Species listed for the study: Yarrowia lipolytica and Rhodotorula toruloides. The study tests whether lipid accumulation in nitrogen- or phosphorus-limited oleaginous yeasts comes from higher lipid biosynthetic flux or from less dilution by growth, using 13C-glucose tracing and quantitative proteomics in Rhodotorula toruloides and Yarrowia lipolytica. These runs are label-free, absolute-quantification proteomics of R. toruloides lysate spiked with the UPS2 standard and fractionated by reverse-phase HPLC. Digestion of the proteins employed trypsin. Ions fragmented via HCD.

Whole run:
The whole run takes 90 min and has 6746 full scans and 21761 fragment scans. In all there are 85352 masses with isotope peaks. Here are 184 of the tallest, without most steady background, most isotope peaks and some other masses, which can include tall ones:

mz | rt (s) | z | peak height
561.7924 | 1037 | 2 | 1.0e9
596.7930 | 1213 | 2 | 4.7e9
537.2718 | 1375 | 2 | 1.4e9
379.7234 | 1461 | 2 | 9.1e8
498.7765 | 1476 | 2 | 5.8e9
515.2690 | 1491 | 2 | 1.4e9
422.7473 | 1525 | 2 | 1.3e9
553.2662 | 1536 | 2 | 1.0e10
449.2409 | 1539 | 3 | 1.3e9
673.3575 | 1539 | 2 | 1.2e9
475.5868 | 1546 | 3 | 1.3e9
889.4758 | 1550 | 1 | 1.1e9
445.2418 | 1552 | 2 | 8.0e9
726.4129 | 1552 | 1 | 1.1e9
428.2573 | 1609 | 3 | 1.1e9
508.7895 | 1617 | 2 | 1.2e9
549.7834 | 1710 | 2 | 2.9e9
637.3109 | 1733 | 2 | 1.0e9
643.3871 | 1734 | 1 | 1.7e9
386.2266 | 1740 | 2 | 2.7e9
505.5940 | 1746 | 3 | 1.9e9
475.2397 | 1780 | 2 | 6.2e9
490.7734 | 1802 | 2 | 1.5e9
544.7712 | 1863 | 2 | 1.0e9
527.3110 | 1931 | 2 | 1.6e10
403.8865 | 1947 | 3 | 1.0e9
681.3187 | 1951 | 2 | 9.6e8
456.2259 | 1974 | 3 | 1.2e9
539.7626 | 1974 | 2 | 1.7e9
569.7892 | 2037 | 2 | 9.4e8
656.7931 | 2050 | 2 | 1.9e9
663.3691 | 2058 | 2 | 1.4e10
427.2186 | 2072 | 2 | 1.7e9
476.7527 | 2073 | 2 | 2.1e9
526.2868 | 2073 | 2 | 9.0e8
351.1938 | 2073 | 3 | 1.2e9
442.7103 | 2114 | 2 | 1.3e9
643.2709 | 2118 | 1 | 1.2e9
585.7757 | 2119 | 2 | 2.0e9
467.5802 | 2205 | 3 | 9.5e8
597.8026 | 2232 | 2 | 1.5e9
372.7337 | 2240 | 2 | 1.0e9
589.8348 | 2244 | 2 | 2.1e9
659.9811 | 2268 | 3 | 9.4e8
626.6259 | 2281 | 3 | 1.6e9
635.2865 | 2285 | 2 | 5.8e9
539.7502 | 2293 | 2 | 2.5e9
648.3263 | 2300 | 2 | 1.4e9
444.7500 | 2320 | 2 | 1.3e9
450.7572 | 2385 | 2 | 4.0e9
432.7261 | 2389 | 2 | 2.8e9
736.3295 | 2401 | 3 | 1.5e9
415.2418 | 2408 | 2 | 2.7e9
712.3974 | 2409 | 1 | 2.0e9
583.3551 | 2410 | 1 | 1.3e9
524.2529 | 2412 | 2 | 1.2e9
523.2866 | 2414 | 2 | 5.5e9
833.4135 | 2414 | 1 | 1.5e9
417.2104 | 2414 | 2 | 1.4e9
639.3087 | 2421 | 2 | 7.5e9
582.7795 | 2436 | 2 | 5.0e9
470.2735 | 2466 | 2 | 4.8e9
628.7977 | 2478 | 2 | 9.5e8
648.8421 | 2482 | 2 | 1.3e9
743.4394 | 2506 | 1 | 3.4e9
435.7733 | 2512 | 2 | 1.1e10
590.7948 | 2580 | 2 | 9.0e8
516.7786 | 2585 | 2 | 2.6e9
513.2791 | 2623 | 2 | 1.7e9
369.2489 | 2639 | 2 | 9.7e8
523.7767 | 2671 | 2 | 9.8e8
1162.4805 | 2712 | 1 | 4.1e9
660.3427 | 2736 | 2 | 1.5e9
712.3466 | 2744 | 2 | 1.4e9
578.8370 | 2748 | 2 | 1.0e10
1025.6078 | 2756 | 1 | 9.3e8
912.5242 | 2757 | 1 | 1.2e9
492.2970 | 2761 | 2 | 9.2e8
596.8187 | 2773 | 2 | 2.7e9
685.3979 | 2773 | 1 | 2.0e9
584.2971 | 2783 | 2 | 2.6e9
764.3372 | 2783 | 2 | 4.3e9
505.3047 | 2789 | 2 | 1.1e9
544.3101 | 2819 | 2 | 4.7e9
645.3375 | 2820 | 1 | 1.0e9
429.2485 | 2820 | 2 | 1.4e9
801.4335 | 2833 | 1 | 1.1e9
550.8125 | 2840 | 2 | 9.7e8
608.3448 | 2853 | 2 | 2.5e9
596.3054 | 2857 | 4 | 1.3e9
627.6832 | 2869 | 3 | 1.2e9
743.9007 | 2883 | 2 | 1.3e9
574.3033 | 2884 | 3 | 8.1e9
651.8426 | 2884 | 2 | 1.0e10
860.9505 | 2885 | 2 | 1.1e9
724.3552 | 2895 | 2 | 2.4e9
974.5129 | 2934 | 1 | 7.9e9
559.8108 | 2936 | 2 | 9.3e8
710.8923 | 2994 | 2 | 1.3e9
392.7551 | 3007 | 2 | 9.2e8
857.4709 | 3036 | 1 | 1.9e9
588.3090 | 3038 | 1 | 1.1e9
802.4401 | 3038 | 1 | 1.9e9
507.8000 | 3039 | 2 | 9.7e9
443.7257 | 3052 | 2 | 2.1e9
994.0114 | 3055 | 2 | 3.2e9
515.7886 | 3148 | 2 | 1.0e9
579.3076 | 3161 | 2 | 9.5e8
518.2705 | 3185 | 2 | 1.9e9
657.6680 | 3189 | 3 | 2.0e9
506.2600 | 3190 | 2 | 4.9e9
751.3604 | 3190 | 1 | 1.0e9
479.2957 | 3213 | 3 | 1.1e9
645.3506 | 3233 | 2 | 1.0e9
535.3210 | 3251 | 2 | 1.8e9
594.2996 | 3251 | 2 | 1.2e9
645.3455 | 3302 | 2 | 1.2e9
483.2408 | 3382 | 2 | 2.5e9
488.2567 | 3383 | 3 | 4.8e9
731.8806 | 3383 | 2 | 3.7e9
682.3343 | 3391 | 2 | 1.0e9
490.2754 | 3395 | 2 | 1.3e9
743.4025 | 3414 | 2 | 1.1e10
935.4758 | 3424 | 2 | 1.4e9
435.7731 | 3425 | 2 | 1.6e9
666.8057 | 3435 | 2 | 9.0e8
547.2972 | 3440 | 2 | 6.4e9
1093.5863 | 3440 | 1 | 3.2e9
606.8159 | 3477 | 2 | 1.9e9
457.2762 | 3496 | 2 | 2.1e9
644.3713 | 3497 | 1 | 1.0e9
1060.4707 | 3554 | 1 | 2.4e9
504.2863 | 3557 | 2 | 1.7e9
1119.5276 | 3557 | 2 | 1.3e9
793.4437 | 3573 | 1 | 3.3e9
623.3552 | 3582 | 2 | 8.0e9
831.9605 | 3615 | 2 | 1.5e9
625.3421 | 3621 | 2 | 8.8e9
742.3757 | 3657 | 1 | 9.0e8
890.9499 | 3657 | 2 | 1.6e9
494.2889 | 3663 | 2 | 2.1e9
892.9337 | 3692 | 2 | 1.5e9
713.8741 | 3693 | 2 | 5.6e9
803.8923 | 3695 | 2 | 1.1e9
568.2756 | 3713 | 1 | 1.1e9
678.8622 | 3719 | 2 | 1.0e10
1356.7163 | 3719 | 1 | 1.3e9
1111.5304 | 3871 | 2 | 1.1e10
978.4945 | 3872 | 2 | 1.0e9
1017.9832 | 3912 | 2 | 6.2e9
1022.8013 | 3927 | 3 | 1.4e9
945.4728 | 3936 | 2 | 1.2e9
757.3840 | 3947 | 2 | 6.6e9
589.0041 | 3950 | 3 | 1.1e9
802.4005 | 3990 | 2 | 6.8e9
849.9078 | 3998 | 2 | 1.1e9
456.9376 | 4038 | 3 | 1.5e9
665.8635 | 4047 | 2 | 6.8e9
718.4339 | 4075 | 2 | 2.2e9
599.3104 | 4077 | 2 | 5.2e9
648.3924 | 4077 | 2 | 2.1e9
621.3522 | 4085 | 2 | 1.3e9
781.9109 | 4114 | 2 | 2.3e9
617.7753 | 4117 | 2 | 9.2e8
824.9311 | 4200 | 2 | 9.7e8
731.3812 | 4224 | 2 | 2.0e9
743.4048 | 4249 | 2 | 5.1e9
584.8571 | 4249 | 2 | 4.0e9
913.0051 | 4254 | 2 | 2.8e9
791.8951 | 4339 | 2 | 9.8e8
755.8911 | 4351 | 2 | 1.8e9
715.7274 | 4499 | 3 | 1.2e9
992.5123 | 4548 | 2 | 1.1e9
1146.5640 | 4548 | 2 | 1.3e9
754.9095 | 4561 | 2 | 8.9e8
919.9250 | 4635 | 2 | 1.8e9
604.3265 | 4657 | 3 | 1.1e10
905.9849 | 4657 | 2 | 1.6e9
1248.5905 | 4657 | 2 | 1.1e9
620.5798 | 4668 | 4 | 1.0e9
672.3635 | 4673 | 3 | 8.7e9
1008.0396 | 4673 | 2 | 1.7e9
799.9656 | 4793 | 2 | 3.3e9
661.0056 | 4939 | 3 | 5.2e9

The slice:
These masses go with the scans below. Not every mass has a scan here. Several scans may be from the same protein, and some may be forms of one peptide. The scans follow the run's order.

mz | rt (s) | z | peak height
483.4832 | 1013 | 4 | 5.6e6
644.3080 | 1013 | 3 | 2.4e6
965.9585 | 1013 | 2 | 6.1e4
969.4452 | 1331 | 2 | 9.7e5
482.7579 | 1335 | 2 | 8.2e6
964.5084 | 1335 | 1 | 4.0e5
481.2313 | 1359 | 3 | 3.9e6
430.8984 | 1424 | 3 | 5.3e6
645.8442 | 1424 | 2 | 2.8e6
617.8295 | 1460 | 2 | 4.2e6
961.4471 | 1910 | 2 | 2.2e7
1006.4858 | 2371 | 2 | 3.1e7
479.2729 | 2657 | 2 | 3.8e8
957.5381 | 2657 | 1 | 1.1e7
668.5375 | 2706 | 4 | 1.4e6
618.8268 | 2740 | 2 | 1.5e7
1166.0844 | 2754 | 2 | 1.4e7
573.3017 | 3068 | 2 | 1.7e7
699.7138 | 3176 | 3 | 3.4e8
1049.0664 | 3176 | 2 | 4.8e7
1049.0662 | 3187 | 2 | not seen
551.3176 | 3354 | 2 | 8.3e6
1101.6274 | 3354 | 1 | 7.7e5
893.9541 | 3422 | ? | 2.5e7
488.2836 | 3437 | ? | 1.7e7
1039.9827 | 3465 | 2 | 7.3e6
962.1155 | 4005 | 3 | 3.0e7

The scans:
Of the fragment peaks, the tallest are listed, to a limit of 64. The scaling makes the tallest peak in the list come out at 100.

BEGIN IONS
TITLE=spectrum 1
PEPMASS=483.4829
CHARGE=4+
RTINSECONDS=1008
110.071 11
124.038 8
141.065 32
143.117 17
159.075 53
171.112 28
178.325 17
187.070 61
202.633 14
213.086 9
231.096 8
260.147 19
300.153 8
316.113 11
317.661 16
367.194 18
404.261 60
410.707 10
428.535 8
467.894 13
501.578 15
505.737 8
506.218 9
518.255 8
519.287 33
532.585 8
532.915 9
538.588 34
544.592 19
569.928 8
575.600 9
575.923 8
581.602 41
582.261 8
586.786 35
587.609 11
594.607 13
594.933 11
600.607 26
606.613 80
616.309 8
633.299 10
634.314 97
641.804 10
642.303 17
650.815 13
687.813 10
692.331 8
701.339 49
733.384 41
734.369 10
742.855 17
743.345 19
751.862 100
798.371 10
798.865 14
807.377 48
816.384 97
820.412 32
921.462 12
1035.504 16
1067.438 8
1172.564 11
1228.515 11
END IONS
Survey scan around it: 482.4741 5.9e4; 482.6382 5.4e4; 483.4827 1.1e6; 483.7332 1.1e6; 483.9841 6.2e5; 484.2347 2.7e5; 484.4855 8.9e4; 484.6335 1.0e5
Fragment assignments:
| m/z | ion |
|---|---|
| 110.071 | immonium H |
| 143.117 | a2 |
| 159.075 | internal GE-CO |
| 171.112 | b2 |
| 187.070 | internal GE |
| 202.633 | y3(2+) |
| 213.086 | internal ET-H2O |
| 231.096 | internal ET |
| 260.147 | y4(2+) |
| 300.153 | b3 |
| 316.113 | internal GEE |
| 317.661 | y5(2+) |
| 367.194 | y6(2+) |
| 404.261 | y3 |
| 410.707 | y7(2+) |
| 467.894 | y12(3+) |
| 501.578 | y13(3+) |
| 518.255 | y9(2+) |
| 519.287 | y4 |
| 544.592 | y14(3+) |
| 586.786 | y10(2+) |
| 587.609 | y15(3+) |
| 606.613 | y16(3+) |
| 616.309 | y5-H2O |
| 634.314 | y5 |
| 641.804 | y11-H2O(2+) |
| 642.303 | y11-NH3(2+) |
| 650.815 | y11(2+) |
| 692.331 | y12-H2O(2+) |
| 701.339 | y12(2+) |
| 733.384 | y6 |
| 742.855 | y13-H2O(2+) |
| 743.345 | y13-NH3(2+) |
| 751.862 | y13(2+) |
| 807.377 | y14-H2O(2+) |
| 816.384 | y14(2+) |
| 820.412 | y7 |
| 921.462 | y8 |
| 1035.504 | y9 |
| 1172.564 | y10 |
Candidates, best first: {"LGEETTQHNTSVDDTRK": "99%"}
From: Phospholipase D1 (AAT19DRAFT_14023, A0A2T0AAG6)

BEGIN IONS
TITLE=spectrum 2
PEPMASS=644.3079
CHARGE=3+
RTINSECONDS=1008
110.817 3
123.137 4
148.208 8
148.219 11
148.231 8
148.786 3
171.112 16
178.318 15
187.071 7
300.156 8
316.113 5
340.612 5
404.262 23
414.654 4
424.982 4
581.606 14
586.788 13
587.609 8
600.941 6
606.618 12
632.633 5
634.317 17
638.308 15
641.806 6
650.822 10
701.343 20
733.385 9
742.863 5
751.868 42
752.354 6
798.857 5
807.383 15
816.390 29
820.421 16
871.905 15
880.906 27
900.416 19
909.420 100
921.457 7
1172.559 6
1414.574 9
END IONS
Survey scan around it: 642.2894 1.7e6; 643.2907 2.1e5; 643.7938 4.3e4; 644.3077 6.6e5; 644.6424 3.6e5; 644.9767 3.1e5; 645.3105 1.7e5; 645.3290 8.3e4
Same neutral mass as scan 1, in a different charge state and at about the same time. Shared peaks include that scan's y10, y10(2+), y11(2+), y12(2+), y13(2+), y14(2+), y15(3+) and y16(3+).
Fragment assignments:
| m/z | ion |
|---|---|
| 171.112 | b2 |
| 187.071 | internal GE |
| 300.156 | b3 |
| 316.113 | internal GEE |
| 404.262 | y3 |
| 586.788 | y10(2+) |
| 587.609 | y15(3+) |
| 606.618 | y16(3+) |
| 634.317 | y5 |
| 638.308 | precursor-H2O(3+) |
| 641.806 | y11-H2O(2+) |
| 650.822 | y11(2+) |
| 701.343 | y12(2+) |
| 733.385 | y6 |
| 742.863 | y13-H2O(2+) |
| 751.868 | y13(2+) |
| 807.383 | y14-H2O(2+) |
| 816.390 | y14(2+) |
| 820.421 | y7 |
| 871.905 | y15-H2O(2+) |
| 880.906 | y15(2+) |
| 900.416 | y16-H2O(2+) |
| 909.420 | y16(2+) |
| 921.457 | y8 |
| 1172.559 | y10 |
Candidates, best first: {"LGEETTQHNTSVDDTRK": "99%"}
From: Phospholipase D1 (AAT19DRAFT_14023, A0A2T0AAG6)

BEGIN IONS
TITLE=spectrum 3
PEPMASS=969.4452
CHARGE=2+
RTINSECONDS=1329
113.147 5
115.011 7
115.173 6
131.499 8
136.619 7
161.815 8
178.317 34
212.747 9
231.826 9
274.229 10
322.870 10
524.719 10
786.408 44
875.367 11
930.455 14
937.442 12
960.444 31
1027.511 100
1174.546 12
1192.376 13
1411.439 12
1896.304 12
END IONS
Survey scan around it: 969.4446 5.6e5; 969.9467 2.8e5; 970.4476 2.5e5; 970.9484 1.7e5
Fragment assignments:
| m/z | ion |
|---|---|
| 786.408 | y8 |
| 930.455 | y10 |
| 937.442 | precursor-CH4SO(2+) |
| 960.444 | precursor-H2O(2+) |
| 1027.511 | y11 |
| 1174.546 | y12 |
Candidates, best first: {"QTSTSSTAM(ox)PGSPASPTTGR": "60%", "other": "40%"}
From: non-specific serine/threonine protein kinase (FGENESH: predicted gene_13.12, A0A0K3CT02), if the peptide is right

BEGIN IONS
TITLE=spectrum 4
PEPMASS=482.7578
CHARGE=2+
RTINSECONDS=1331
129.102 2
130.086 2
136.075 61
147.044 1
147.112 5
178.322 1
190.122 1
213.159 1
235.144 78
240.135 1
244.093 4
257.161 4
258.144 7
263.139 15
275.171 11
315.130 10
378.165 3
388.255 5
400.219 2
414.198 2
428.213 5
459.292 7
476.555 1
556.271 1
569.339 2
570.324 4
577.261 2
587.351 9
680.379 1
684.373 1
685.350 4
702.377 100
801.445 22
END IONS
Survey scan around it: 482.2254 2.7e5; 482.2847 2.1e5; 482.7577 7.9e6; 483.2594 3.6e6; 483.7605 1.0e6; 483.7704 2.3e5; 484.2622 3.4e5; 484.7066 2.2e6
Fragment assignments:
| m/z | ion |
|---|---|
| 129.102 | y1-H2O |
| 130.086 | y1-NH3 |
| 136.075 | immonium Y |
| 147.112 | y1 |
| 235.144 | a2 |
| 244.093 | internal DQ |
| 257.161 | y2-H2O |
| 258.144 | y2-NH3 |
| 263.139 | b2 |
| 275.171 | y2 |
| 315.130 | internal DQA |
| 378.165 | b3 |
| 388.255 | y3 |
| 414.198 | internal VDQA |
| 428.213 | internal DQAI |
| 459.292 | y4 |
| 570.324 | y5-NH3 |
| 577.261 | b5 |
| 587.351 | y5 |
| 684.373 | y6-H2O |
| 685.350 | y6-NH3 |
| 702.377 | y6 |
| 801.445 | y7 |
Candidates, best first: {"YVDQAIQK": "99%"}
From: GDA1/CD39 (Nucleoside phosphatase) family-domain containing protein (FGENESH: predicted gene_1.534, A0A0K3C765)

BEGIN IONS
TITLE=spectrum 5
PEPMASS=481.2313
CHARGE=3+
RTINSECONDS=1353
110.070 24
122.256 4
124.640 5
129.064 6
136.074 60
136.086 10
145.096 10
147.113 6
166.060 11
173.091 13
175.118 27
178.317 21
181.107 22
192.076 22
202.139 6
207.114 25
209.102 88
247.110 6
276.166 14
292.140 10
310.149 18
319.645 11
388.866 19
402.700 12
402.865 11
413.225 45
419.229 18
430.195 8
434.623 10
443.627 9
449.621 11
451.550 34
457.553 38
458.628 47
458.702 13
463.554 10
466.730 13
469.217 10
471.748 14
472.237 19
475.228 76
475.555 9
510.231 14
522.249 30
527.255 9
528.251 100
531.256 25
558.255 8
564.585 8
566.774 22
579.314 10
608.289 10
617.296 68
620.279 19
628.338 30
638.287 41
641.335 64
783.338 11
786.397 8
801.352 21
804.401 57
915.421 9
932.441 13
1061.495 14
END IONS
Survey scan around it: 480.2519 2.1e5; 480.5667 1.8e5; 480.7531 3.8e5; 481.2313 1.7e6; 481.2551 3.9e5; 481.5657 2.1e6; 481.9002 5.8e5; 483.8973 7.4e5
Fragment assignments:
| m/z | ion |
|---|---|
| 110.070 | immonium H |
| 136.074 | immonium Y |
| 145.096 | internal TA-CO |
| 173.091 | internal TA |
| 175.118 | y1 |
| 181.107 | a2 |
| 207.114 | y3(2+) |
| 209.102 | b2 |
| 276.166 | y2 |
| 292.140 | b3-H2O |
| 310.149 | b3 |
| 319.645 | b6(2+) |
| 402.700 | y6(2+) |
| 413.225 | y3 |
| 430.195 | internal TAEQ |
| 457.553 | y11(3+) |
| 466.730 | y7(2+) |
| 475.228 | precursor-H2O(3+) |
| 475.555 | precursor-NH3(3+) |
| 510.231 | b5 |
| 522.249 | y8-H2O(2+) |
| 528.251 | y4 |
| 531.256 | y8(2+) |
| 558.255 | y9-NH3(2+) |
| 566.774 | y9(2+) |
| 608.289 | y10-H2O(2+) |
| 617.296 | y10(2+) |
| 620.279 | b6-H2O |
| 638.287 | b6 |
| 641.335 | y5 |
| 783.338 | b7-H2O |
| 786.397 | y6-H2O |
| 801.352 | b7 |
| 804.401 | y6 |
| 915.421 | y7-NH3 |
| 932.441 | y7 |
| 1061.495 | y8 |
Candidates, best first: {"AHTAEQYLDHTR": "99%"}
From: FGENESH: predicted gene_6.421 protein (FGENESH: predicted gene_6.421, A0A0K3CFA6)

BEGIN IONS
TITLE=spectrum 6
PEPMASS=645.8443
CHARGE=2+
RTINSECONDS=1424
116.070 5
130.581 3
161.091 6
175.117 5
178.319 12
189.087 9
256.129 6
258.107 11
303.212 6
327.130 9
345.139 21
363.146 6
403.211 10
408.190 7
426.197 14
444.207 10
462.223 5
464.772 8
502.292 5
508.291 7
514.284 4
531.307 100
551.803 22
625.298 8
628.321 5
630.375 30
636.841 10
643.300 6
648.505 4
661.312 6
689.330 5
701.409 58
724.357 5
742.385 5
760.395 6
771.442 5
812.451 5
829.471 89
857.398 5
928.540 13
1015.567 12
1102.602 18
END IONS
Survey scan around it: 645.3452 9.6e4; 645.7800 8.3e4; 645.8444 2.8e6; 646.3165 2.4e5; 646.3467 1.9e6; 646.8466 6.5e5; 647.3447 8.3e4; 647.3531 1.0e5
Fragment assignments:
| m/z | ion |
|---|---|
| 161.091 | a2 |
| 189.087 | b2 |
| 258.107 | b3-H2O |
| 303.212 | y2 |
| 345.139 | b4-H2O |
| 363.146 | b4 |
| 444.207 | b5-H2O |
| 462.223 | b5 |
| 464.772 | y8(2+) |
| 508.291 | y9(2+) |
| 514.284 | y4-NH3 |
| 531.307 | y4 |
| 551.803 | y10(2+) |
| 630.375 | y5 |
| 636.841 | precursor-H2O(2+) |
| 643.300 | b7-H2O |
| 661.312 | b7 |
| 701.409 | y6 |
| 812.451 | y7-NH3 |
| 829.471 | y7 |
| 928.540 | y8 |
| 1015.567 | y9 |
| 1102.602 | y10 |
Candidates, best first: {"STSSVQAVPMRK": "99%"}
From: non-specific serine/threonine protein kinase (FGENESH: predicted gene_13.12, A0A0K3CT02)

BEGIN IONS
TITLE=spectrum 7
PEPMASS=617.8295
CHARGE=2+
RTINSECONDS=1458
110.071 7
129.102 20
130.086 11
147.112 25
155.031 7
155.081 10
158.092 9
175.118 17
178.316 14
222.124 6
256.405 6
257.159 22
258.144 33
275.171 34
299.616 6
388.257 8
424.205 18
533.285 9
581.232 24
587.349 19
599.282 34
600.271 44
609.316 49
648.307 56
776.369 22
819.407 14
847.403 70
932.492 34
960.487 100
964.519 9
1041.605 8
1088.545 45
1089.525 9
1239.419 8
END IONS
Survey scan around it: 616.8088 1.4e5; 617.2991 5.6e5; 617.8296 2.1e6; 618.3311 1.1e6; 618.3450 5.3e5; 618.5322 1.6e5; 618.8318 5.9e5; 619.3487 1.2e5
Relative to scan 4, this peptide measures about 270.14 Da heavier. The peaks in common include scan 4's y1, y2, y3 and y5. Shifted by that mass: scan 4's b2 to 533.285 (b4 here), b3 to 648.307 (b5 here), b5 to 847.403 (b7 here).
Fragment assignments:
| m/z | ion |
|---|---|
| 129.102 | y1-H2O |
| 130.086 | y1-NH3 |
| 147.112 | y1 |
| 257.159 | y2-H2O |
| 258.144 | y2-NH3 |
| 275.171 | y2 |
| 388.257 | y3 |
| 424.205 | b7(2+) |
| 533.285 | b4 |
| 587.349 | y5 |
| 609.316 | precursor-NH3(2+) |
| 648.307 | b5 |
| 776.369 | b6 |
| 819.407 | a7 |
| 847.403 | b7 |
| 932.492 | a8 |
| 960.487 | b8 |
| 1088.545 | b9 |
Candidates, best first: {"NRYVDQAIQK": "99%"}
From: GDA1/CD39 (Nucleoside phosphatase) family-domain containing protein (FGENESH: predicted gene_1.534, A0A0K3C765)

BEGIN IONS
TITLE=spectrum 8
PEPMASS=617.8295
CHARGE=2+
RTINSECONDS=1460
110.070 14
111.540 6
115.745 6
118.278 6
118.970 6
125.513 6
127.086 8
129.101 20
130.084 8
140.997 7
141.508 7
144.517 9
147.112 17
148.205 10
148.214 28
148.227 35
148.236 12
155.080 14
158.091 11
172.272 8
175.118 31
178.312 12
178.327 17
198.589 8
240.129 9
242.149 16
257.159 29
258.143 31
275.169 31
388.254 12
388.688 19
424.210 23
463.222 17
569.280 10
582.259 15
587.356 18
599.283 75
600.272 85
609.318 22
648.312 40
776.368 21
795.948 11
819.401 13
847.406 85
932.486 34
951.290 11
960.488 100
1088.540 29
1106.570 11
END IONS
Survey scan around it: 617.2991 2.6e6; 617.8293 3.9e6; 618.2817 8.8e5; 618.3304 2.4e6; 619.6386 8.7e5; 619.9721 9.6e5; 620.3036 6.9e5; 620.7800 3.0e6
The same precursor as scan 7 and at about the same time. Recurring here: scan 7's b7, b7(2+), b8, b9, y1, y2, y3 and y5.
Fragment assignments:
| m/z | ion |
|---|---|
| 129.101 | y1-H2O |
| 130.084 | y1-NH3 |
| 147.112 | y1 |
| 242.149 | internal IQ |
| 257.159 | y2-H2O |
| 258.143 | y2-NH3 |
| 275.169 | y2 |
| 388.254 | y3 |
| 388.688 | b6(2+) |
| 424.210 | b7(2+) |
| 587.356 | y5 |
| 609.318 | precursor-NH3(2+) |
| 648.312 | b5 |
| 776.368 | b6 |
| 847.406 | b7 |
| 960.488 | b8 |
| 1088.540 | b9 |
Candidates, best first: {"NRYVDQAIQK": "98%"}
From: GDA1/CD39 (Nucleoside phosphatase) family-domain containing protein (FGENESH: predicted gene_1.534, A0A0K3C765)

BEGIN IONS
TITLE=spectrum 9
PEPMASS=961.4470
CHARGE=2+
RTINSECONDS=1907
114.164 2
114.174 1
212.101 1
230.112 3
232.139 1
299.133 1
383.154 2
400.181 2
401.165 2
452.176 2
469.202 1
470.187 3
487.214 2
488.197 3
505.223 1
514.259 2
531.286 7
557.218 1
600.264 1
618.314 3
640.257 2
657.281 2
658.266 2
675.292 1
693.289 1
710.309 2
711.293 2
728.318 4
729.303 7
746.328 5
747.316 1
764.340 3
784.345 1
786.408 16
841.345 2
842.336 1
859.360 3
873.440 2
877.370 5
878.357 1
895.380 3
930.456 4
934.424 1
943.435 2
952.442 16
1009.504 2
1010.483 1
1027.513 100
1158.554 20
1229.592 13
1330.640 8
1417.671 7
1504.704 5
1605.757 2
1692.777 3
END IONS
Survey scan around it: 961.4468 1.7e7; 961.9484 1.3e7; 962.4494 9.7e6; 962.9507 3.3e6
Fragment assignments:
| m/z | ion |
|---|---|
| 212.101 | b2-H2O |
| 230.112 | b2 |
| 232.139 | y2 |
| 299.133 | b3-H2O |
| 400.181 | b4-H2O |
| 401.165 | b4-NH3 |
| 487.214 | b5-H2O |
| 488.197 | b5-NH3 |
| 505.223 | b5 |
| 514.259 | y11(2+) |
| 531.286 | y5 |
| 618.314 | y6 |
| 675.292 | b7-H2O |
| 746.328 | b8-H2O |
| 747.316 | b8-NH3 |
| 764.340 | b8 |
| 786.408 | y8 |
| 873.440 | y9 |
| 877.370 | b9-H2O |
| 878.357 | b9-NH3 |
| 895.380 | b9 |
| 930.456 | y10 |
| 952.442 | precursor-H2O(2+) |
| 1009.504 | y11-H2O |
| 1010.483 | y11-NH3 |
| 1027.513 | y11 |
| 1158.554 | y12 |
| 1229.592 | y13 |
| 1330.640 | y14 |
| 1417.671 | y15 |
| 1504.704 | y16 |
| 1605.757 | y17 |
| 1692.777 | y18 |
Candidates, best first: {"QTSTSSTAMPGSPASPTTGR": "99%"}
From: non-specific serine/threonine protein kinase (FGENESH: predicted gene_13.12, A0A0K3CT02)

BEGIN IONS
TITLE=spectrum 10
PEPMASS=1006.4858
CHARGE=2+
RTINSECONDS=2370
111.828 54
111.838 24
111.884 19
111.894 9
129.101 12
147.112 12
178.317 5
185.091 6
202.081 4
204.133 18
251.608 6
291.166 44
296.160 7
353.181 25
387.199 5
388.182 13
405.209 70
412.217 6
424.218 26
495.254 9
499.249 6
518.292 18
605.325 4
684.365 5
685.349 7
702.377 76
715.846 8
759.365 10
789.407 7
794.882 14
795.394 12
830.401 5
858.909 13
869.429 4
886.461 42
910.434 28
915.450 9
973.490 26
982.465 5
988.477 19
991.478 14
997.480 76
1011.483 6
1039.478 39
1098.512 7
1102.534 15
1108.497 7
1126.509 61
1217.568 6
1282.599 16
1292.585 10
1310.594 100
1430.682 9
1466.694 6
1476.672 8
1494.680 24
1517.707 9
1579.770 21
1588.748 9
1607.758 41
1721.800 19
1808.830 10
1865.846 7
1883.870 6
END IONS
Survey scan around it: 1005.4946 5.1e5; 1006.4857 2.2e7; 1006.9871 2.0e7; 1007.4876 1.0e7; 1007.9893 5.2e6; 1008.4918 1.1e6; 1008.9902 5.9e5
Fragment assignments:
| m/z | ion |
|---|---|
| 129.101 | y1-H2O |
| 147.112 | y1 |
| 185.091 | internal SP |
| 202.081 | internal NS |
| 204.133 | y2 |
| 291.166 | y3 |
| 296.160 | b3 |
| 353.181 | b4 |
| 387.199 | y4-H2O |
| 388.182 | y4-NH3 |
| 405.209 | y4 |
| 412.217 | internal PSIN |
| 424.218 | b5 |
| 495.254 | b6 |
| 499.249 | internal PSINS |
| 518.292 | y5 |
| 605.325 | y6 |
| 684.365 | y7-H2O |
| 685.349 | y7-NH3 |
| 702.377 | y7 |
| 715.846 | y14(2+) |
| 759.365 | y15(2+) |
| 789.407 | y8 |
| 794.882 | y16(2+) |
| 830.401 | y17(2+) |
| 858.909 | y18(2+) |
| 869.429 | y9-NH3 |
| 886.461 | y9 |
| 910.434 | b10 |
| 915.450 | y19(2+) |
| 973.490 | y10 |
| 997.480 | precursor-H2O(2+) |
| 1011.483 | a11 |
| 1039.478 | b11 |
| 1098.512 | a12 |
| 1102.534 | y11 |
| 1108.497 | b12-H2O |
| 1126.509 | b12 |
| 1217.568 | y12 |
| 1282.599 | a14 |
| 1292.585 | b14-H2O |
| 1310.594 | b14 |
| 1430.682 | y14 |
| 1476.672 | b16-H2O |
| 1494.680 | b16 |
| 1517.707 | y15 |
| 1579.770 | a17 |
| 1588.748 | y16 |
| 1607.758 | b17 |
| 1721.800 | b18 |
| 1808.830 | b19 |
| 1865.846 | b20 |
Candidates, best first: {"(pyro)-QALGAASGRDESPSPSINSGK": "99%"}
From: FGENESH: predicted gene_6.421 protein (FGENESH: predicted gene_6.421, A0A0K3CFA6)

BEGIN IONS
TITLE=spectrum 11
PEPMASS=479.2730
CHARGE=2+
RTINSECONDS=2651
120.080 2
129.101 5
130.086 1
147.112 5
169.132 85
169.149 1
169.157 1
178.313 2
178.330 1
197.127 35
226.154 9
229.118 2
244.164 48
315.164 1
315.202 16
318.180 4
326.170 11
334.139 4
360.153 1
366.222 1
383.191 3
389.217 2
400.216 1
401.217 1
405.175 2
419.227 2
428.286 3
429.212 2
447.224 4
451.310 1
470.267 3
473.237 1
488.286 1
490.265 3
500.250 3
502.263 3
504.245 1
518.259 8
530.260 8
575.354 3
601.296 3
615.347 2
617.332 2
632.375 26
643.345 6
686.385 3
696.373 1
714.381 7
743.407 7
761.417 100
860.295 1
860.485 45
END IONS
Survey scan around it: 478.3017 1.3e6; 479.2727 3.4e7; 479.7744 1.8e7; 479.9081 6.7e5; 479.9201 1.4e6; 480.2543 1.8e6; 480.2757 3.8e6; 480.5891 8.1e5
Fragment assignments:
| m/z | ion |
|---|---|
| 120.080 | immonium F |
| 129.101 | y1-H2O |
| 130.086 | y1-NH3 |
| 147.112 | y1 |
| 169.132 | a2 |
| 197.127 | b2 |
| 226.154 | y2-H2O |
| 229.118 | internal VE |
| 244.164 | y2 |
| 315.202 | y3 |
| 318.180 | internal GFI |
| 326.170 | b3 |
| 334.139 | internal EGF |
| 383.191 | b4 |
| 389.217 | internal GFIA |
| 428.286 | y4 |
| 447.224 | internal EGFI |
| 470.267 | precursor-H2O(2+) |
| 502.263 | a5 |
| 530.260 | b5 |
| 575.354 | y5 |
| 615.347 | y6-NH3 |
| 632.375 | y6 |
| 643.345 | b6 |
| 686.385 | a7 |
| 696.373 | b7-H2O |
| 714.381 | b7 |
| 743.407 | y7-H2O |
| 761.417 | y7 |
| 860.485 | y8 |
Candidates, best first: {"PVEGFIAPK": "99%"}
From: FGENESH: predicted gene_6.421 protein (FGENESH: predicted gene_6.421, A0A0K3CFA6)

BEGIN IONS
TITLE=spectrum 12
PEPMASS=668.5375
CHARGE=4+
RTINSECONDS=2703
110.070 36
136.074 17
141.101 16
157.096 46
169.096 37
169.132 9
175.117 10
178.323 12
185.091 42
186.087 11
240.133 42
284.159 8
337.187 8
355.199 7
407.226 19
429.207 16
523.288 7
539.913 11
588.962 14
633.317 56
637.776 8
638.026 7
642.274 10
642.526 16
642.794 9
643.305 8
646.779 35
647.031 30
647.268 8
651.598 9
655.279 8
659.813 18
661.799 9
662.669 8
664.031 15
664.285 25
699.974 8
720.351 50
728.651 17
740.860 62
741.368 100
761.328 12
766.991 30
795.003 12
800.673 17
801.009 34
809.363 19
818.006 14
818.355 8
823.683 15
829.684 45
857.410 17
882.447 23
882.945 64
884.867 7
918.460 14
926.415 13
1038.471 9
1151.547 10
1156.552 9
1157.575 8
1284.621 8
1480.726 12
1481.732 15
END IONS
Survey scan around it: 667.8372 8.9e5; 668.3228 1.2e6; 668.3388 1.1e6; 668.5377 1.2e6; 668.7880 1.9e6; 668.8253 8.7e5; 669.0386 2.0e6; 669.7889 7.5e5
Fragment assignments:
| m/z | ion |
|---|---|
| 110.070 | immonium H |
| 136.074 | immonium Y |
| 157.096 | a2 |
| 175.117 | y1 |
| 185.091 | b2 |
| 284.159 | internal SPV |
| 429.207 | y7(2+) |
| 539.913 | y15(3+) |
| 633.317 | y5 |
| 646.779 | y24(4+) |
| 647.031 | y24(4+)+i |
| 661.799 | y12(2+) |
| 664.031 | precursor-H2O(4+) |
| 664.285 | precursor-NH3(4+) |
| 720.351 | y6 |
| 728.651 | y20(3+) |
| 766.991 | y21(3+) |
| 800.673 | y22(3+) |
| 801.009 | y22(3+)+i |
| 809.363 | y15(2+) |
| 829.684 | y23(3+) |
| 857.410 | y7 |
| 926.415 | y17(2+) |
Candidates, best first: {"SPSTDSNMSFHSAGASSYHSPVMMR": "90%"}
From: SEC7 domain-containing protein (AAT19DRAFT_16261, A0A2T0A663)

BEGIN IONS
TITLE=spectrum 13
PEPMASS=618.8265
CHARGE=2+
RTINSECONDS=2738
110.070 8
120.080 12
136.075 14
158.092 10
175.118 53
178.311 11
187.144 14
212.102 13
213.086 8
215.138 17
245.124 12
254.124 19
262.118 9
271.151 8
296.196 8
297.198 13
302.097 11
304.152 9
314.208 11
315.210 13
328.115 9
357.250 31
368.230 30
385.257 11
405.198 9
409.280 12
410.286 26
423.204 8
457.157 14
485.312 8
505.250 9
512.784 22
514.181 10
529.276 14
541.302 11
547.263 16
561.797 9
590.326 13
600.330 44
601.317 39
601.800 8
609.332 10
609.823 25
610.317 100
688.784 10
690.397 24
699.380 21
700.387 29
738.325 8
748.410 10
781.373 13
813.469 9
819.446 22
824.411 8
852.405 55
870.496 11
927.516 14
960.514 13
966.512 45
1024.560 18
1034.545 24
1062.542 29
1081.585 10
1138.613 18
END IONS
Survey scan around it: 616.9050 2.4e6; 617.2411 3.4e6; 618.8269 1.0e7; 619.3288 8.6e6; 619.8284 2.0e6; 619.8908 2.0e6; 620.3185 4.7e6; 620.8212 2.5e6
Fragment assignments:
| m/z | ion |
|---|---|
| 120.080 | immonium F |
| 158.092 | y1-NH3 |
| 175.118 | y1 |
| 254.124 | b2-NH3 |
| 271.151 | b2 |
| 368.230 | y3-NH3 |
| 385.257 | y3 |
| 547.263 | b4 |
| 561.797 | y9(2+) |
| 609.823 | precursor-H2O(2+) |
| 610.317 | precursor-NH3(2+) |
| 690.397 | y6 |
| 781.373 | b6 |
| 819.446 | y7 |
| 824.411 | a7 |
| 852.405 | b7 |
| 966.512 | y8 |
| 1034.545 | a9 |
| 1062.542 | b9 |
Candidates, best first: {"NRFESFAPIR": "99%"}
From: Phospholipase D1 (AAT19DRAFT_14023, A0A2T0AAG6)

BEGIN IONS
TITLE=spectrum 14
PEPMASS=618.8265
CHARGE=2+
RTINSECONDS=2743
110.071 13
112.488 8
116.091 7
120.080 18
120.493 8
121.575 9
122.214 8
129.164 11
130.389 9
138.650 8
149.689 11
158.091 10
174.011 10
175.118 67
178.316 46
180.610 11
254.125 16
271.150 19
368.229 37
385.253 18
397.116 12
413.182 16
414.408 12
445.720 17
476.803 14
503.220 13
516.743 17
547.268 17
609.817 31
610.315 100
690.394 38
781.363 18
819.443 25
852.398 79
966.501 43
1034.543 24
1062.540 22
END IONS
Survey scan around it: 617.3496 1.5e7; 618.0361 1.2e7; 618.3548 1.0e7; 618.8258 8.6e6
The same precursor as scan 13 and at about the same time. The peaks in common include scan 13's b6, b7, b9, y1, y3, y6, y7 and y8.
Fragment assignments:
| m/z | ion |
|---|---|
| 120.080 | immonium F |
| 158.091 | y1-NH3 |
| 175.118 | y1 |
| 254.125 | b2-NH3 |
| 271.150 | b2 |
| 368.229 | y3-NH3 |
| 385.253 | y3 |
| 547.268 | b4 |
| 609.817 | precursor-H2O(2+) |
| 610.315 | precursor-NH3(2+) |
| 690.394 | y6 |
| 781.363 | b6 |
| 819.443 | y7 |
| 852.398 | b7 |
| 966.501 | y8 |
| 1034.543 | a9 |
| 1062.540 | b9 |
Candidates, best first: {"NRFESFAPIR": "99%"}
From: Phospholipase D1 (AAT19DRAFT_14023, A0A2T0AAG6)

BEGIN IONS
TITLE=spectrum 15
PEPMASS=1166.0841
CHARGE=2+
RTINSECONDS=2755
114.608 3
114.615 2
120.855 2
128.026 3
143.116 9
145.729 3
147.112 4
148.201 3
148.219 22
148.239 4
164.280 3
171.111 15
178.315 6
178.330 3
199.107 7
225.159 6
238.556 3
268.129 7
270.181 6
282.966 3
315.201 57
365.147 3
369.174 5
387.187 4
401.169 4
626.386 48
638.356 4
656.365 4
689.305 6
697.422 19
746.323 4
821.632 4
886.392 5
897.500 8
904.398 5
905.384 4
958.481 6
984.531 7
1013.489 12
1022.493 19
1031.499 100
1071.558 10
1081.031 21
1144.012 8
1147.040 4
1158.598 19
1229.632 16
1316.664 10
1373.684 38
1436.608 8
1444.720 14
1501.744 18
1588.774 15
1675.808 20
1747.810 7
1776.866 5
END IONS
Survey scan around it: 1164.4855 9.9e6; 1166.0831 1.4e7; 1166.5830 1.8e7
Fragment assignments:
| m/z | ion |
|---|---|
| 143.116 | a2 |
| 147.112 | y1 |
| 171.111 | b2 |
| 199.107 | internal PT |
| 270.181 | b3 |
| 315.201 | y3 |
| 369.174 | internal AEAP |
| 387.187 | internal PTST |
| 626.386 | y6 |
| 656.365 | b7 |
| 697.422 | y7 |
| 897.500 | y9 |
| 958.481 | b11 |
| 984.531 | y10 |
| 1022.493 | y23-H2O(2+) |
| 1031.499 | y23(2+) |
| 1071.558 | y11 |
| 1081.031 | y24(2+) |
| 1158.598 | y12 |
| 1229.632 | y13 |
| 1316.664 | y14 |
| 1373.684 | y15 |
| 1444.720 | y16 |
| 1501.744 | y17 |
| 1588.774 | y18 |
| 1675.808 | y19 |
| 1776.866 | y20 |
Candidates, best first: {"AVVPTSTSSGAGSASSSAEAPTLPAK": "99%"}
From: FGENESH: predicted gene_6.421 protein (FGENESH: predicted gene_6.421, A0A0K3CFA6)

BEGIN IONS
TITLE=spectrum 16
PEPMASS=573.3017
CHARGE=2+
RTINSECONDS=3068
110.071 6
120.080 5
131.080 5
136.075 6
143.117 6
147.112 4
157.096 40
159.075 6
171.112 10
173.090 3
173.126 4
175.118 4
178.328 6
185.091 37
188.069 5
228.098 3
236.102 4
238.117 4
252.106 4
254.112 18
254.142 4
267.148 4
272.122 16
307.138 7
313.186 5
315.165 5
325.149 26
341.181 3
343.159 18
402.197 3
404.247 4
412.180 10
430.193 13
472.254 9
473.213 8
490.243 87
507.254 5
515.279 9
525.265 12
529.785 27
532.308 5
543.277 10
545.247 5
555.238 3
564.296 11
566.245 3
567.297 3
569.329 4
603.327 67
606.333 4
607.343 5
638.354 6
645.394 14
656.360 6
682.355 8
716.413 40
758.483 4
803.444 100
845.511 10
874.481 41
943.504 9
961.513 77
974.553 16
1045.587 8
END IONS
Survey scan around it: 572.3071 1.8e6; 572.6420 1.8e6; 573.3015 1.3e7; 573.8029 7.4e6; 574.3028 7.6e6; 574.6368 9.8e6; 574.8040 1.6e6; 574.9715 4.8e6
Fragment assignments:
| m/z | ion |
|---|---|
| 131.080 | internal SA-CO |
| 157.096 | a2 |
| 159.075 | internal SA |
| 175.118 | y1 |
| 185.091 | b2 |
| 254.112 | b3-H2O |
| 272.122 | b3 |
| 315.165 | a4 |
| 325.149 | b4-H2O |
| 343.159 | b4 |
| 402.197 | a5 |
| 412.180 | b5-H2O |
| 430.193 | b5 |
| 472.254 | y9-H2O(2+) |
| 473.213 | y4-NH3 |
| 490.243 | y4 |
| 515.279 | a6 |
| 525.265 | b6-H2O |
| 529.785 | y10(2+) |
| 543.277 | b6 |
| 564.296 | precursor-H2O(2+) |
| 569.329 | internal PSASIL |
| 603.327 | y5 |
| 638.354 | b7-H2O |
| 656.360 | b7 |
| 716.413 | y6 |
| 803.444 | y7 |
| 874.481 | y8 |
| 943.504 | y9-H2O |
| 961.513 | y9 |
Candidates, best first: {"SPSASILPMSR": "99%"}
From: GDA1/CD39 (Nucleoside phosphatase) family-domain containing protein (FGENESH: predicted gene_1.534, A0A0K3C765)

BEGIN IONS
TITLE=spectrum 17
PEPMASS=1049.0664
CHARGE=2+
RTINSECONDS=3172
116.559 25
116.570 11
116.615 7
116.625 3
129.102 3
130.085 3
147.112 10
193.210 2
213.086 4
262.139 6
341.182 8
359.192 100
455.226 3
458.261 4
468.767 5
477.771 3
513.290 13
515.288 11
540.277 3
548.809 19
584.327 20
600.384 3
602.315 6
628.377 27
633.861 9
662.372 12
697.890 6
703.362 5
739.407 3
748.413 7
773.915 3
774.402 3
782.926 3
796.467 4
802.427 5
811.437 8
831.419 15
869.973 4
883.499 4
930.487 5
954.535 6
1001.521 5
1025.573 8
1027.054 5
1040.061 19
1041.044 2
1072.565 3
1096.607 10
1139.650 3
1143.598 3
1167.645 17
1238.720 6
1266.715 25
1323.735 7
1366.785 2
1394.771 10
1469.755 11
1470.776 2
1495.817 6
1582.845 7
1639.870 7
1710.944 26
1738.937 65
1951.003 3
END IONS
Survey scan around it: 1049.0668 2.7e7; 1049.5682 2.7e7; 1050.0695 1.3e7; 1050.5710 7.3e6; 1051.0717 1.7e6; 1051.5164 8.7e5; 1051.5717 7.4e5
Fragment assignments:
| m/z | ion |
|---|---|
| 129.102 | y1-H2O |
| 130.085 | y1-NH3 |
| 147.112 | y1 |
| 213.086 | internal PD |
| 262.139 | y2 |
| 341.182 | y3-H2O |
| 359.192 | y3 |
| 458.261 | y4 |
| 513.290 | b11(2+) |
| 515.288 | b5 |
| 548.809 | b12(2+) |
| 584.327 | b13(2+) |
| 600.384 | a6 |
| 602.315 | y6 |
| 628.377 | b6 |
| 633.861 | b14(2+) |
| 662.372 | b15(2+) |
| 697.890 | b16(2+) |
| 703.362 | y7 |
| 739.407 | b17-H2O(2+) |
| 748.413 | b17(2+) |
| 774.402 | y8 |
| 782.926 | b18-H2O(2+) |
| 796.467 | b8 |
| 811.437 | b19-H2O(2+) |
| 831.419 | y9 |
| 869.973 | b20(2+) |
| 883.499 | b9 |
| 930.487 | y10 |
| 954.535 | b10 |
| 1001.521 | y11 |
| 1025.573 | b11 |
| 1040.061 | precursor-H2O(2+) |
| 1072.565 | y12 |
| 1096.607 | b12 |
| 1139.650 | a13 |
| 1143.598 | y13 |
| 1167.645 | b13 |
| 1238.720 | a14 |
| 1266.715 | b14 |
| 1323.735 | b15 |
| 1366.785 | a16 |
| 1394.771 | b16 |
| 1469.755 | y17 |
| 1495.817 | b17 |
| 1582.845 | b18 |
| 1639.870 | b19 |
| 1710.944 | a20 |
| 1738.937 | b20 |
| 1951.003 | b22 |
Candidates, best first: {"RASTVLPASAAAAVGATSGVPDK": "99%"}
From: FGENESH: predicted gene_6.421 protein (FGENESH: predicted gene_6.421, A0A0K3CFA6)

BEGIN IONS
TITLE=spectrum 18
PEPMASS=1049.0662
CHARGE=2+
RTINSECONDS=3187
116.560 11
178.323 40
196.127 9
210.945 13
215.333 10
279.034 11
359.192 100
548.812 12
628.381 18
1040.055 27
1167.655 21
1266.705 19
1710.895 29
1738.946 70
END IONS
The same precursor as scan 17 and at about the same time. Shared peaks include that scan's b6, b12(2+), b13, b14, b20 and y3.
Fragment assignments:
| m/z | ion |
|---|---|
| 359.192 | y3 |
| 548.812 | b12(2+) |
| 628.381 | b6 |
| 1040.055 | precursor-H2O(2+) |
| 1167.655 | b13 |
| 1266.705 | b14 |
| 1738.946 | b20 |
Candidates, best first: {"RASTVLPASAAAAVGATSGVPDK": "60%", "other": "40%"}
From: FGENESH: predicted gene_6.421 protein (FGENESH: predicted gene_6.421, A0A0K3CFA6), if the peptide is right

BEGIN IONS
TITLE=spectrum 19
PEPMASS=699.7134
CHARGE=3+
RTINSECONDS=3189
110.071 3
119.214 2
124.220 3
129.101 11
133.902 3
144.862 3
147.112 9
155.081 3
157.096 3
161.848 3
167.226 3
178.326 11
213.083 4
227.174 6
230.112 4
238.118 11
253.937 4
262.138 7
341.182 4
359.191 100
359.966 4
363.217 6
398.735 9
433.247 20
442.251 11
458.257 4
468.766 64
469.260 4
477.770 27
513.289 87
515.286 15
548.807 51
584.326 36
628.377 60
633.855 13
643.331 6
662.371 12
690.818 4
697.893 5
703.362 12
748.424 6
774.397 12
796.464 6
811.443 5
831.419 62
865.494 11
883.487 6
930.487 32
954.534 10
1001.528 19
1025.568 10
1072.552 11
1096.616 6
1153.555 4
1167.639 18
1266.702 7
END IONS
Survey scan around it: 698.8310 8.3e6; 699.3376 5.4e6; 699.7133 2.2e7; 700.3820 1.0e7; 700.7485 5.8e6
The same neutral mass as scan 17, in a different charge state and at about the same time. The peaks in common include scan 17's y3, y4, y7, y8, y9, y10, y11 and y12.
Fragment assignments:
| m/z | ion |
|---|---|
| 129.101 | y1-H2O |
| 147.112 | y1 |
| 157.096 | internal VG |
| 230.112 | internal ASA |
| 262.138 | y2 |
| 341.182 | y3-H2O |
| 359.191 | y3 |
| 363.217 | b7(2+) |
| 398.735 | b8(2+) |
| 433.247 | b9-H2O(2+) |
| 442.251 | b9(2+) |
| 458.257 | y4 |
| 468.766 | b10-H2O(2+) |
| 469.260 | b10-NH3(2+) |
| 477.770 | b10(2+) |
| 513.289 | b11(2+) |
| 515.286 | b5 |
| 548.807 | b12(2+) |
| 584.326 | b13(2+) |
| 628.377 | b6 |
| 633.855 | b14(2+) |
| 662.371 | b15(2+) |
| 697.893 | b16(2+) |
| 703.362 | y7 |
| 774.397 | y8 |
| 796.464 | b8 |
| 811.443 | b19-H2O(2+) |
| 831.419 | y9 |
| 865.494 | b9-H2O |
| 883.487 | b9 |
| 930.487 | y10 |
| 954.534 | b10 |
| 1001.528 | y11 |
| 1025.568 | b11 |
| 1072.552 | y12 |
| 1096.616 | b12 |
| 1167.639 | b13 |
| 1266.702 | b14 |
Candidates, best first: {"RASTVLPASAAAAVGATSGVPDK": "99%"}
From: FGENESH: predicted gene_6.421 protein (FGENESH: predicted gene_6.421, A0A0K3CFA6)

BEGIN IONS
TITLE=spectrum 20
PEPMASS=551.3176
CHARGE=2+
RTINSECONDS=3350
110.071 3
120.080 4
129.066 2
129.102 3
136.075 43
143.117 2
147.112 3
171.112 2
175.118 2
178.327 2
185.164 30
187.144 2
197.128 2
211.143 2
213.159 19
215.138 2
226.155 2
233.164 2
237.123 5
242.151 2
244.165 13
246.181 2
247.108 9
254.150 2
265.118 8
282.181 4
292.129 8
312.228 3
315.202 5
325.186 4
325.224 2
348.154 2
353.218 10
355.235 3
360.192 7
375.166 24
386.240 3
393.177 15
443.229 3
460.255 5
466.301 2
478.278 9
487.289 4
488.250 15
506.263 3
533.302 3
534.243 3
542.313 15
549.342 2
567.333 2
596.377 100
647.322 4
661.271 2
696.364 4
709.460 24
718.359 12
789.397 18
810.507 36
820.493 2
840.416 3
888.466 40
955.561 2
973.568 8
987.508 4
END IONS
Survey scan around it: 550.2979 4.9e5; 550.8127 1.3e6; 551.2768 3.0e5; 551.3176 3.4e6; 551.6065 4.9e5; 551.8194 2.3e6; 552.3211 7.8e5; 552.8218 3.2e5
Fragment assignments:
| m/z | ion |
|---|---|
| 129.066 | b2 |
| 129.102 | y1-H2O |
| 136.075 | immonium Y |
| 147.112 | y1 |
| 187.144 | internal TI-CO |
| 197.128 | internal TI-H2O |
| 211.143 | internal IP |
| 215.138 | internal TI |
| 226.155 | y2-H2O |
| 237.123 | internal YT-CO |
| 244.165 | y2 |
| 247.108 | internal YT-H2O |
| 265.118 | internal YT |
| 282.181 | internal PLA |
| 292.129 | b3 |
| 315.202 | y3 |
| 353.218 | internal PLAA |
| 355.235 | y7(2+) |
| 375.166 | b4-H2O |
| 386.240 | y4 |
| 393.177 | b4 |
| 487.289 | y9(2+) |
| 488.250 | b5-H2O |
| 506.263 | b5 |
| 542.313 | precursor-H2O(2+) |
| 596.377 | y6 |
| 709.460 | y7 |
| 810.507 | y8 |
| 955.561 | y9-H2O |
| 973.568 | y9 |
Candidates, best first: {"GAYTIPLAAPK": "99%"}
From: Phospholipase D1 (AAT19DRAFT_14023, A0A2T0AAG6)
Probably mixed in: LVVAAIEEEK, charge 2, m/z 550.81; its peaks: b2 213.159, b3 312.228, y4 534.243, y5 647.322, y6 718.359, y7 789.397, y8 888.466

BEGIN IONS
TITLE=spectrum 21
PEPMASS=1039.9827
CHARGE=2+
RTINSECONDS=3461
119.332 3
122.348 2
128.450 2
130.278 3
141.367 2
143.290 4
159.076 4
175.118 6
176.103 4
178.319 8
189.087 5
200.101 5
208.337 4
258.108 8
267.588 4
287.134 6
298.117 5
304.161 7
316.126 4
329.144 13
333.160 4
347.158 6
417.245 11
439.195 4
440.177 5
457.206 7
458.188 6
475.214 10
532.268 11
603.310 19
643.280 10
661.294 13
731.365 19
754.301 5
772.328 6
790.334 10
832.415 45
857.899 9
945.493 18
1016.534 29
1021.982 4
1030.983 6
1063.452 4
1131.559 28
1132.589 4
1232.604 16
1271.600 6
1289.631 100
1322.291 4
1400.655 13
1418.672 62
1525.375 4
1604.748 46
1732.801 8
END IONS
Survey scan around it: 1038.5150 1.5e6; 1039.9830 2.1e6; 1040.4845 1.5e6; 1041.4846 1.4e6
Fragment assignments:
| m/z | ion |
|---|---|
| 159.076 | internal SA |
| 175.118 | y1 |
| 189.087 | b2 |
| 200.101 | internal AQ |
| 258.108 | b3-H2O |
| 287.134 | y2-NH3 |
| 298.117 | internal WE-H2O |
| 304.161 | y2 |
| 316.126 | internal WE |
| 329.144 | b4-H2O |
| 347.158 | b4 |
| 417.245 | y3 |
| 457.206 | b5-H2O |
| 458.188 | b5-NH3 |
| 475.214 | b5 |
| 532.268 | y4 |
| 603.310 | y5 |
| 643.280 | b6-H2O |
| 661.294 | b6 |
| 731.365 | y6 |
| 772.328 | b7-H2O |
| 790.334 | b7 |
| 832.415 | y7 |
| 857.899 | y15-H2O(2+) |
| 945.493 | y8 |
| 1016.534 | y9 |
| 1030.983 | precursor-H2O(2+) |
| 1131.559 | y10 |
| 1232.604 | y11 |
| 1289.631 | y12 |
| 1400.655 | y13-H2O |
| 1418.672 | y13 |
| 1604.748 | y14 |
| 1732.801 | y15 |
Candidates, best first: {"TSSAQWEGTDALTQADIER": "99%"}
From: Inner centromere protein ARK-binding domain-containing protein (FGENESH: predicted gene_2.150, A0A0K3C9C2)

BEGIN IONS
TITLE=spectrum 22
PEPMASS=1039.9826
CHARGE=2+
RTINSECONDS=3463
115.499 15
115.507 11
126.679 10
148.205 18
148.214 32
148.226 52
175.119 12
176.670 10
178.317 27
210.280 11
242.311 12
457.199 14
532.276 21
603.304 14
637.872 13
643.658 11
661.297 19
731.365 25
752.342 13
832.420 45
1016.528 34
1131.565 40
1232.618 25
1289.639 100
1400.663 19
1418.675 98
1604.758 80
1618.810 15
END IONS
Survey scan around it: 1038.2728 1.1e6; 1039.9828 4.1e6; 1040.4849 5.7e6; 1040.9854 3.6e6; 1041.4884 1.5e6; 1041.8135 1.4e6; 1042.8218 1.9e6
The same precursor as scan 21 and at about the same time. Recurring here: that scan's y6, y7, y9, y10, y11, y12, y13 and y14.
Fragment assignments:
| m/z | ion |
|---|---|
| 175.119 | y1 |
| 457.199 | b5-H2O |
| 532.276 | y4 |
| 603.304 | y5 |
| 661.297 | b6 |
| 731.365 | y6 |
| 832.420 | y7 |
| 1016.528 | y9 |
| 1131.565 | y10 |
| 1232.618 | y11 |
| 1289.639 | y12 |
| 1400.663 | y13-H2O |
| 1418.675 | y13 |
| 1604.758 | y14 |
Candidates, best first: {"TSSAQWEGTDALTQADIER": "99%"}
From: Inner centromere protein ARK-binding domain-containing protein (FGENESH: predicted gene_2.150, A0A0K3C9C2)

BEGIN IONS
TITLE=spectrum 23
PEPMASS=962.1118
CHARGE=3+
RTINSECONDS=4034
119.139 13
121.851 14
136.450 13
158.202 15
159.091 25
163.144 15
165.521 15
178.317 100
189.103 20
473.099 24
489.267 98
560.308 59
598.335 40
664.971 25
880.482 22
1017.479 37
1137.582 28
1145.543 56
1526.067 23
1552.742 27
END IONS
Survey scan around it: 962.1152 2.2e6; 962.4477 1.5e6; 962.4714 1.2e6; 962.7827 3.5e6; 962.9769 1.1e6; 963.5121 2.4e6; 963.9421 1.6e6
Fragment assignments:
| m/z | ion |
|---|---|
| 159.091 | immonium W |
| 489.267 | y5 |
| 560.308 | y6 |
| 598.335 | b5 |
| 1017.479 | y10 |
| 1137.582 | b11 |
| 1145.543 | y11 |
Candidates, best first: {"FVIHTPGAGAWGDEDWQDENVAPSASK": "60%", "FVIHTPGAGAWGDENWQDENVAPSASK at M+1": "25%"}
From: RHTO0S01e03488g1_1 (RHTO0S_01e03488g, A0A061ALK9), if the peptide is right

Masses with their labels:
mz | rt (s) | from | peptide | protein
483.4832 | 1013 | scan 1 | LGEETTQHNTSVDDTRK | Phospholipase D1 (A0A2T0AAG6)
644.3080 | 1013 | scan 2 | LGEETTQHNTSVDDTRK | Phospholipase D1 (A0A2T0AAG6)
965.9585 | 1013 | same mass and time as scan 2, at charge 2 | LGEETTQHNTSVDDTRK | Phospholipase D1 (A0A2T0AAG6)
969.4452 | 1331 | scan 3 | QTSTSSTAM(ox)PGSPASPTTGR (uncertain) | non-specific serine/threonine protein kinase (A0A0K3CT02), if the peptide is right
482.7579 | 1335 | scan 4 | YVDQAIQK | GDA1/CD39 (Nucleoside phosphatase) family-domain containing protein (A0A0K3C765)
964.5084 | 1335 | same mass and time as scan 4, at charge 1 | YVDQAIQK | GDA1/CD39 (Nucleoside phosphatase) family-domain containing protein (A0A0K3C765)
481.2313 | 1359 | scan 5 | AHTAEQYLDHTR | FGENESH: predicted gene_6.421 protein (A0A0K3CFA6)
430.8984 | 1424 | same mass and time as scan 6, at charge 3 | STSSVQAVPMRK | non-specific serine/threonine protein kinase (A0A0K3CT02)
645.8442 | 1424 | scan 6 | STSSVQAVPMRK | non-specific serine/threonine protein kinase (A0A0K3CT02)
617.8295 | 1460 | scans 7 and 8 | NRYVDQAIQK | GDA1/CD39 (Nucleoside phosphatase) family-domain containing protein (A0A0K3C765)
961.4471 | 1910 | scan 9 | QTSTSSTAMPGSPASPTTGR | non-specific serine/threonine protein kinase (A0A0K3CT02)
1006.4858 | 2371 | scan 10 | (pyro)-QALGAASGRDESPSPSINSGK | FGENESH: predicted gene_6.421 protein (A0A0K3CFA6)
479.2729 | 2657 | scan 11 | PVEGFIAPK | FGENESH: predicted gene_6.421 protein (A0A0K3CFA6)
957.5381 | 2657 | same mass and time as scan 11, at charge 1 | PVEGFIAPK | FGENESH: predicted gene_6.421 protein (A0A0K3CFA6)
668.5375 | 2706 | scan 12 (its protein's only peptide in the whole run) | SPSTDSNMSFHSAGASSYHSPVMMR | SEC7 domain-containing protein (A0A2T0A663) (rests on one peptide)
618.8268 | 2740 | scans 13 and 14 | NRFESFAPIR | Phospholipase D1 (A0A2T0AAG6)
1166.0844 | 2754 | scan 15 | AVVPTSTSSGAGSASSSAEAPTLPAK | FGENESH: predicted gene_6.421 protein (A0A0K3CFA6)
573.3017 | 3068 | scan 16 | SPSASILPMSR | GDA1/CD39 (Nucleoside phosphatase) family-domain containing protein (A0A0K3C765)
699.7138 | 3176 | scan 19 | RASTVLPASAAAAVGATSGVPDK | FGENESH: predicted gene_6.421 protein (A0A0K3CFA6)
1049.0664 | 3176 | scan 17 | RASTVLPASAAAAVGATSGVPDK | FGENESH: predicted gene_6.421 protein (A0A0K3CFA6)
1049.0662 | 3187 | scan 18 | RASTVLPASAAAAVGATSGVPDK (uncertain) | FGENESH: predicted gene_6.421 protein (A0A0K3CFA6), if the peptide is right
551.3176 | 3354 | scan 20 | GAYTIPLAAPK | Phospholipase D1 (A0A2T0AAG6)
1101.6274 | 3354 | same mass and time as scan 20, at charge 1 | GAYTIPLAAPK | Phospholipase D1 (A0A2T0AAG6)
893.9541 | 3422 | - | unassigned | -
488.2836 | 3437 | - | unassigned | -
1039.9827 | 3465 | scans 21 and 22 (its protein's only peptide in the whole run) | TSSAQWEGTDALTQADIER | Inner centromere protein ARK-binding domain-containing protein (A0A0K3C9C2) (rests on one peptide)
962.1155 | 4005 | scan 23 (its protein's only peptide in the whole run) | FVIHTPGAGAWGDEDWQDENVAPSASK (uncertain) | RHTO0S01e03488g1_1 (A0A061ALK9), if the peptide is right (rests on one peptide)

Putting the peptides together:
- Scans 1, 2, 13, 14 and 20: 3 peptides of Phospholipase D1 (AAT19DRAFT_14023, A0A2T0AAG6). These scans cover residues 930-939, 1645-1661 and 1774-1784 of its 2078 residues.
- Scans 4, 7, 8 and 16: 3 peptides of GDA1/CD39 (Nucleoside phosphatase) family-domain containing protein (FGENESH: predicted gene_1.534, A0A0K3C765). These scans cover residues 250-259 and 649-659 of its 927 residues.
- Scans 5, 10, 11, 15, 17 and 19: 5 peptides of FGENESH: predicted gene_6.421 protein (FGENESH: predicted gene_6.421, A0A0K3CFA6). These scans cover residues 512-520, 573-584, 626-648, 695-720 and 870-890 of its 910 residues. Scan 18 may belong here too.
- Scans 6 and 9: 2 peptides of non-specific serine/threonine protein kinase (FGENESH: predicted gene_13.12, A0A0K3CT02). These scans cover residues 133-144 and 377-396 of its 1148 residues. Scan 3 may belong here too.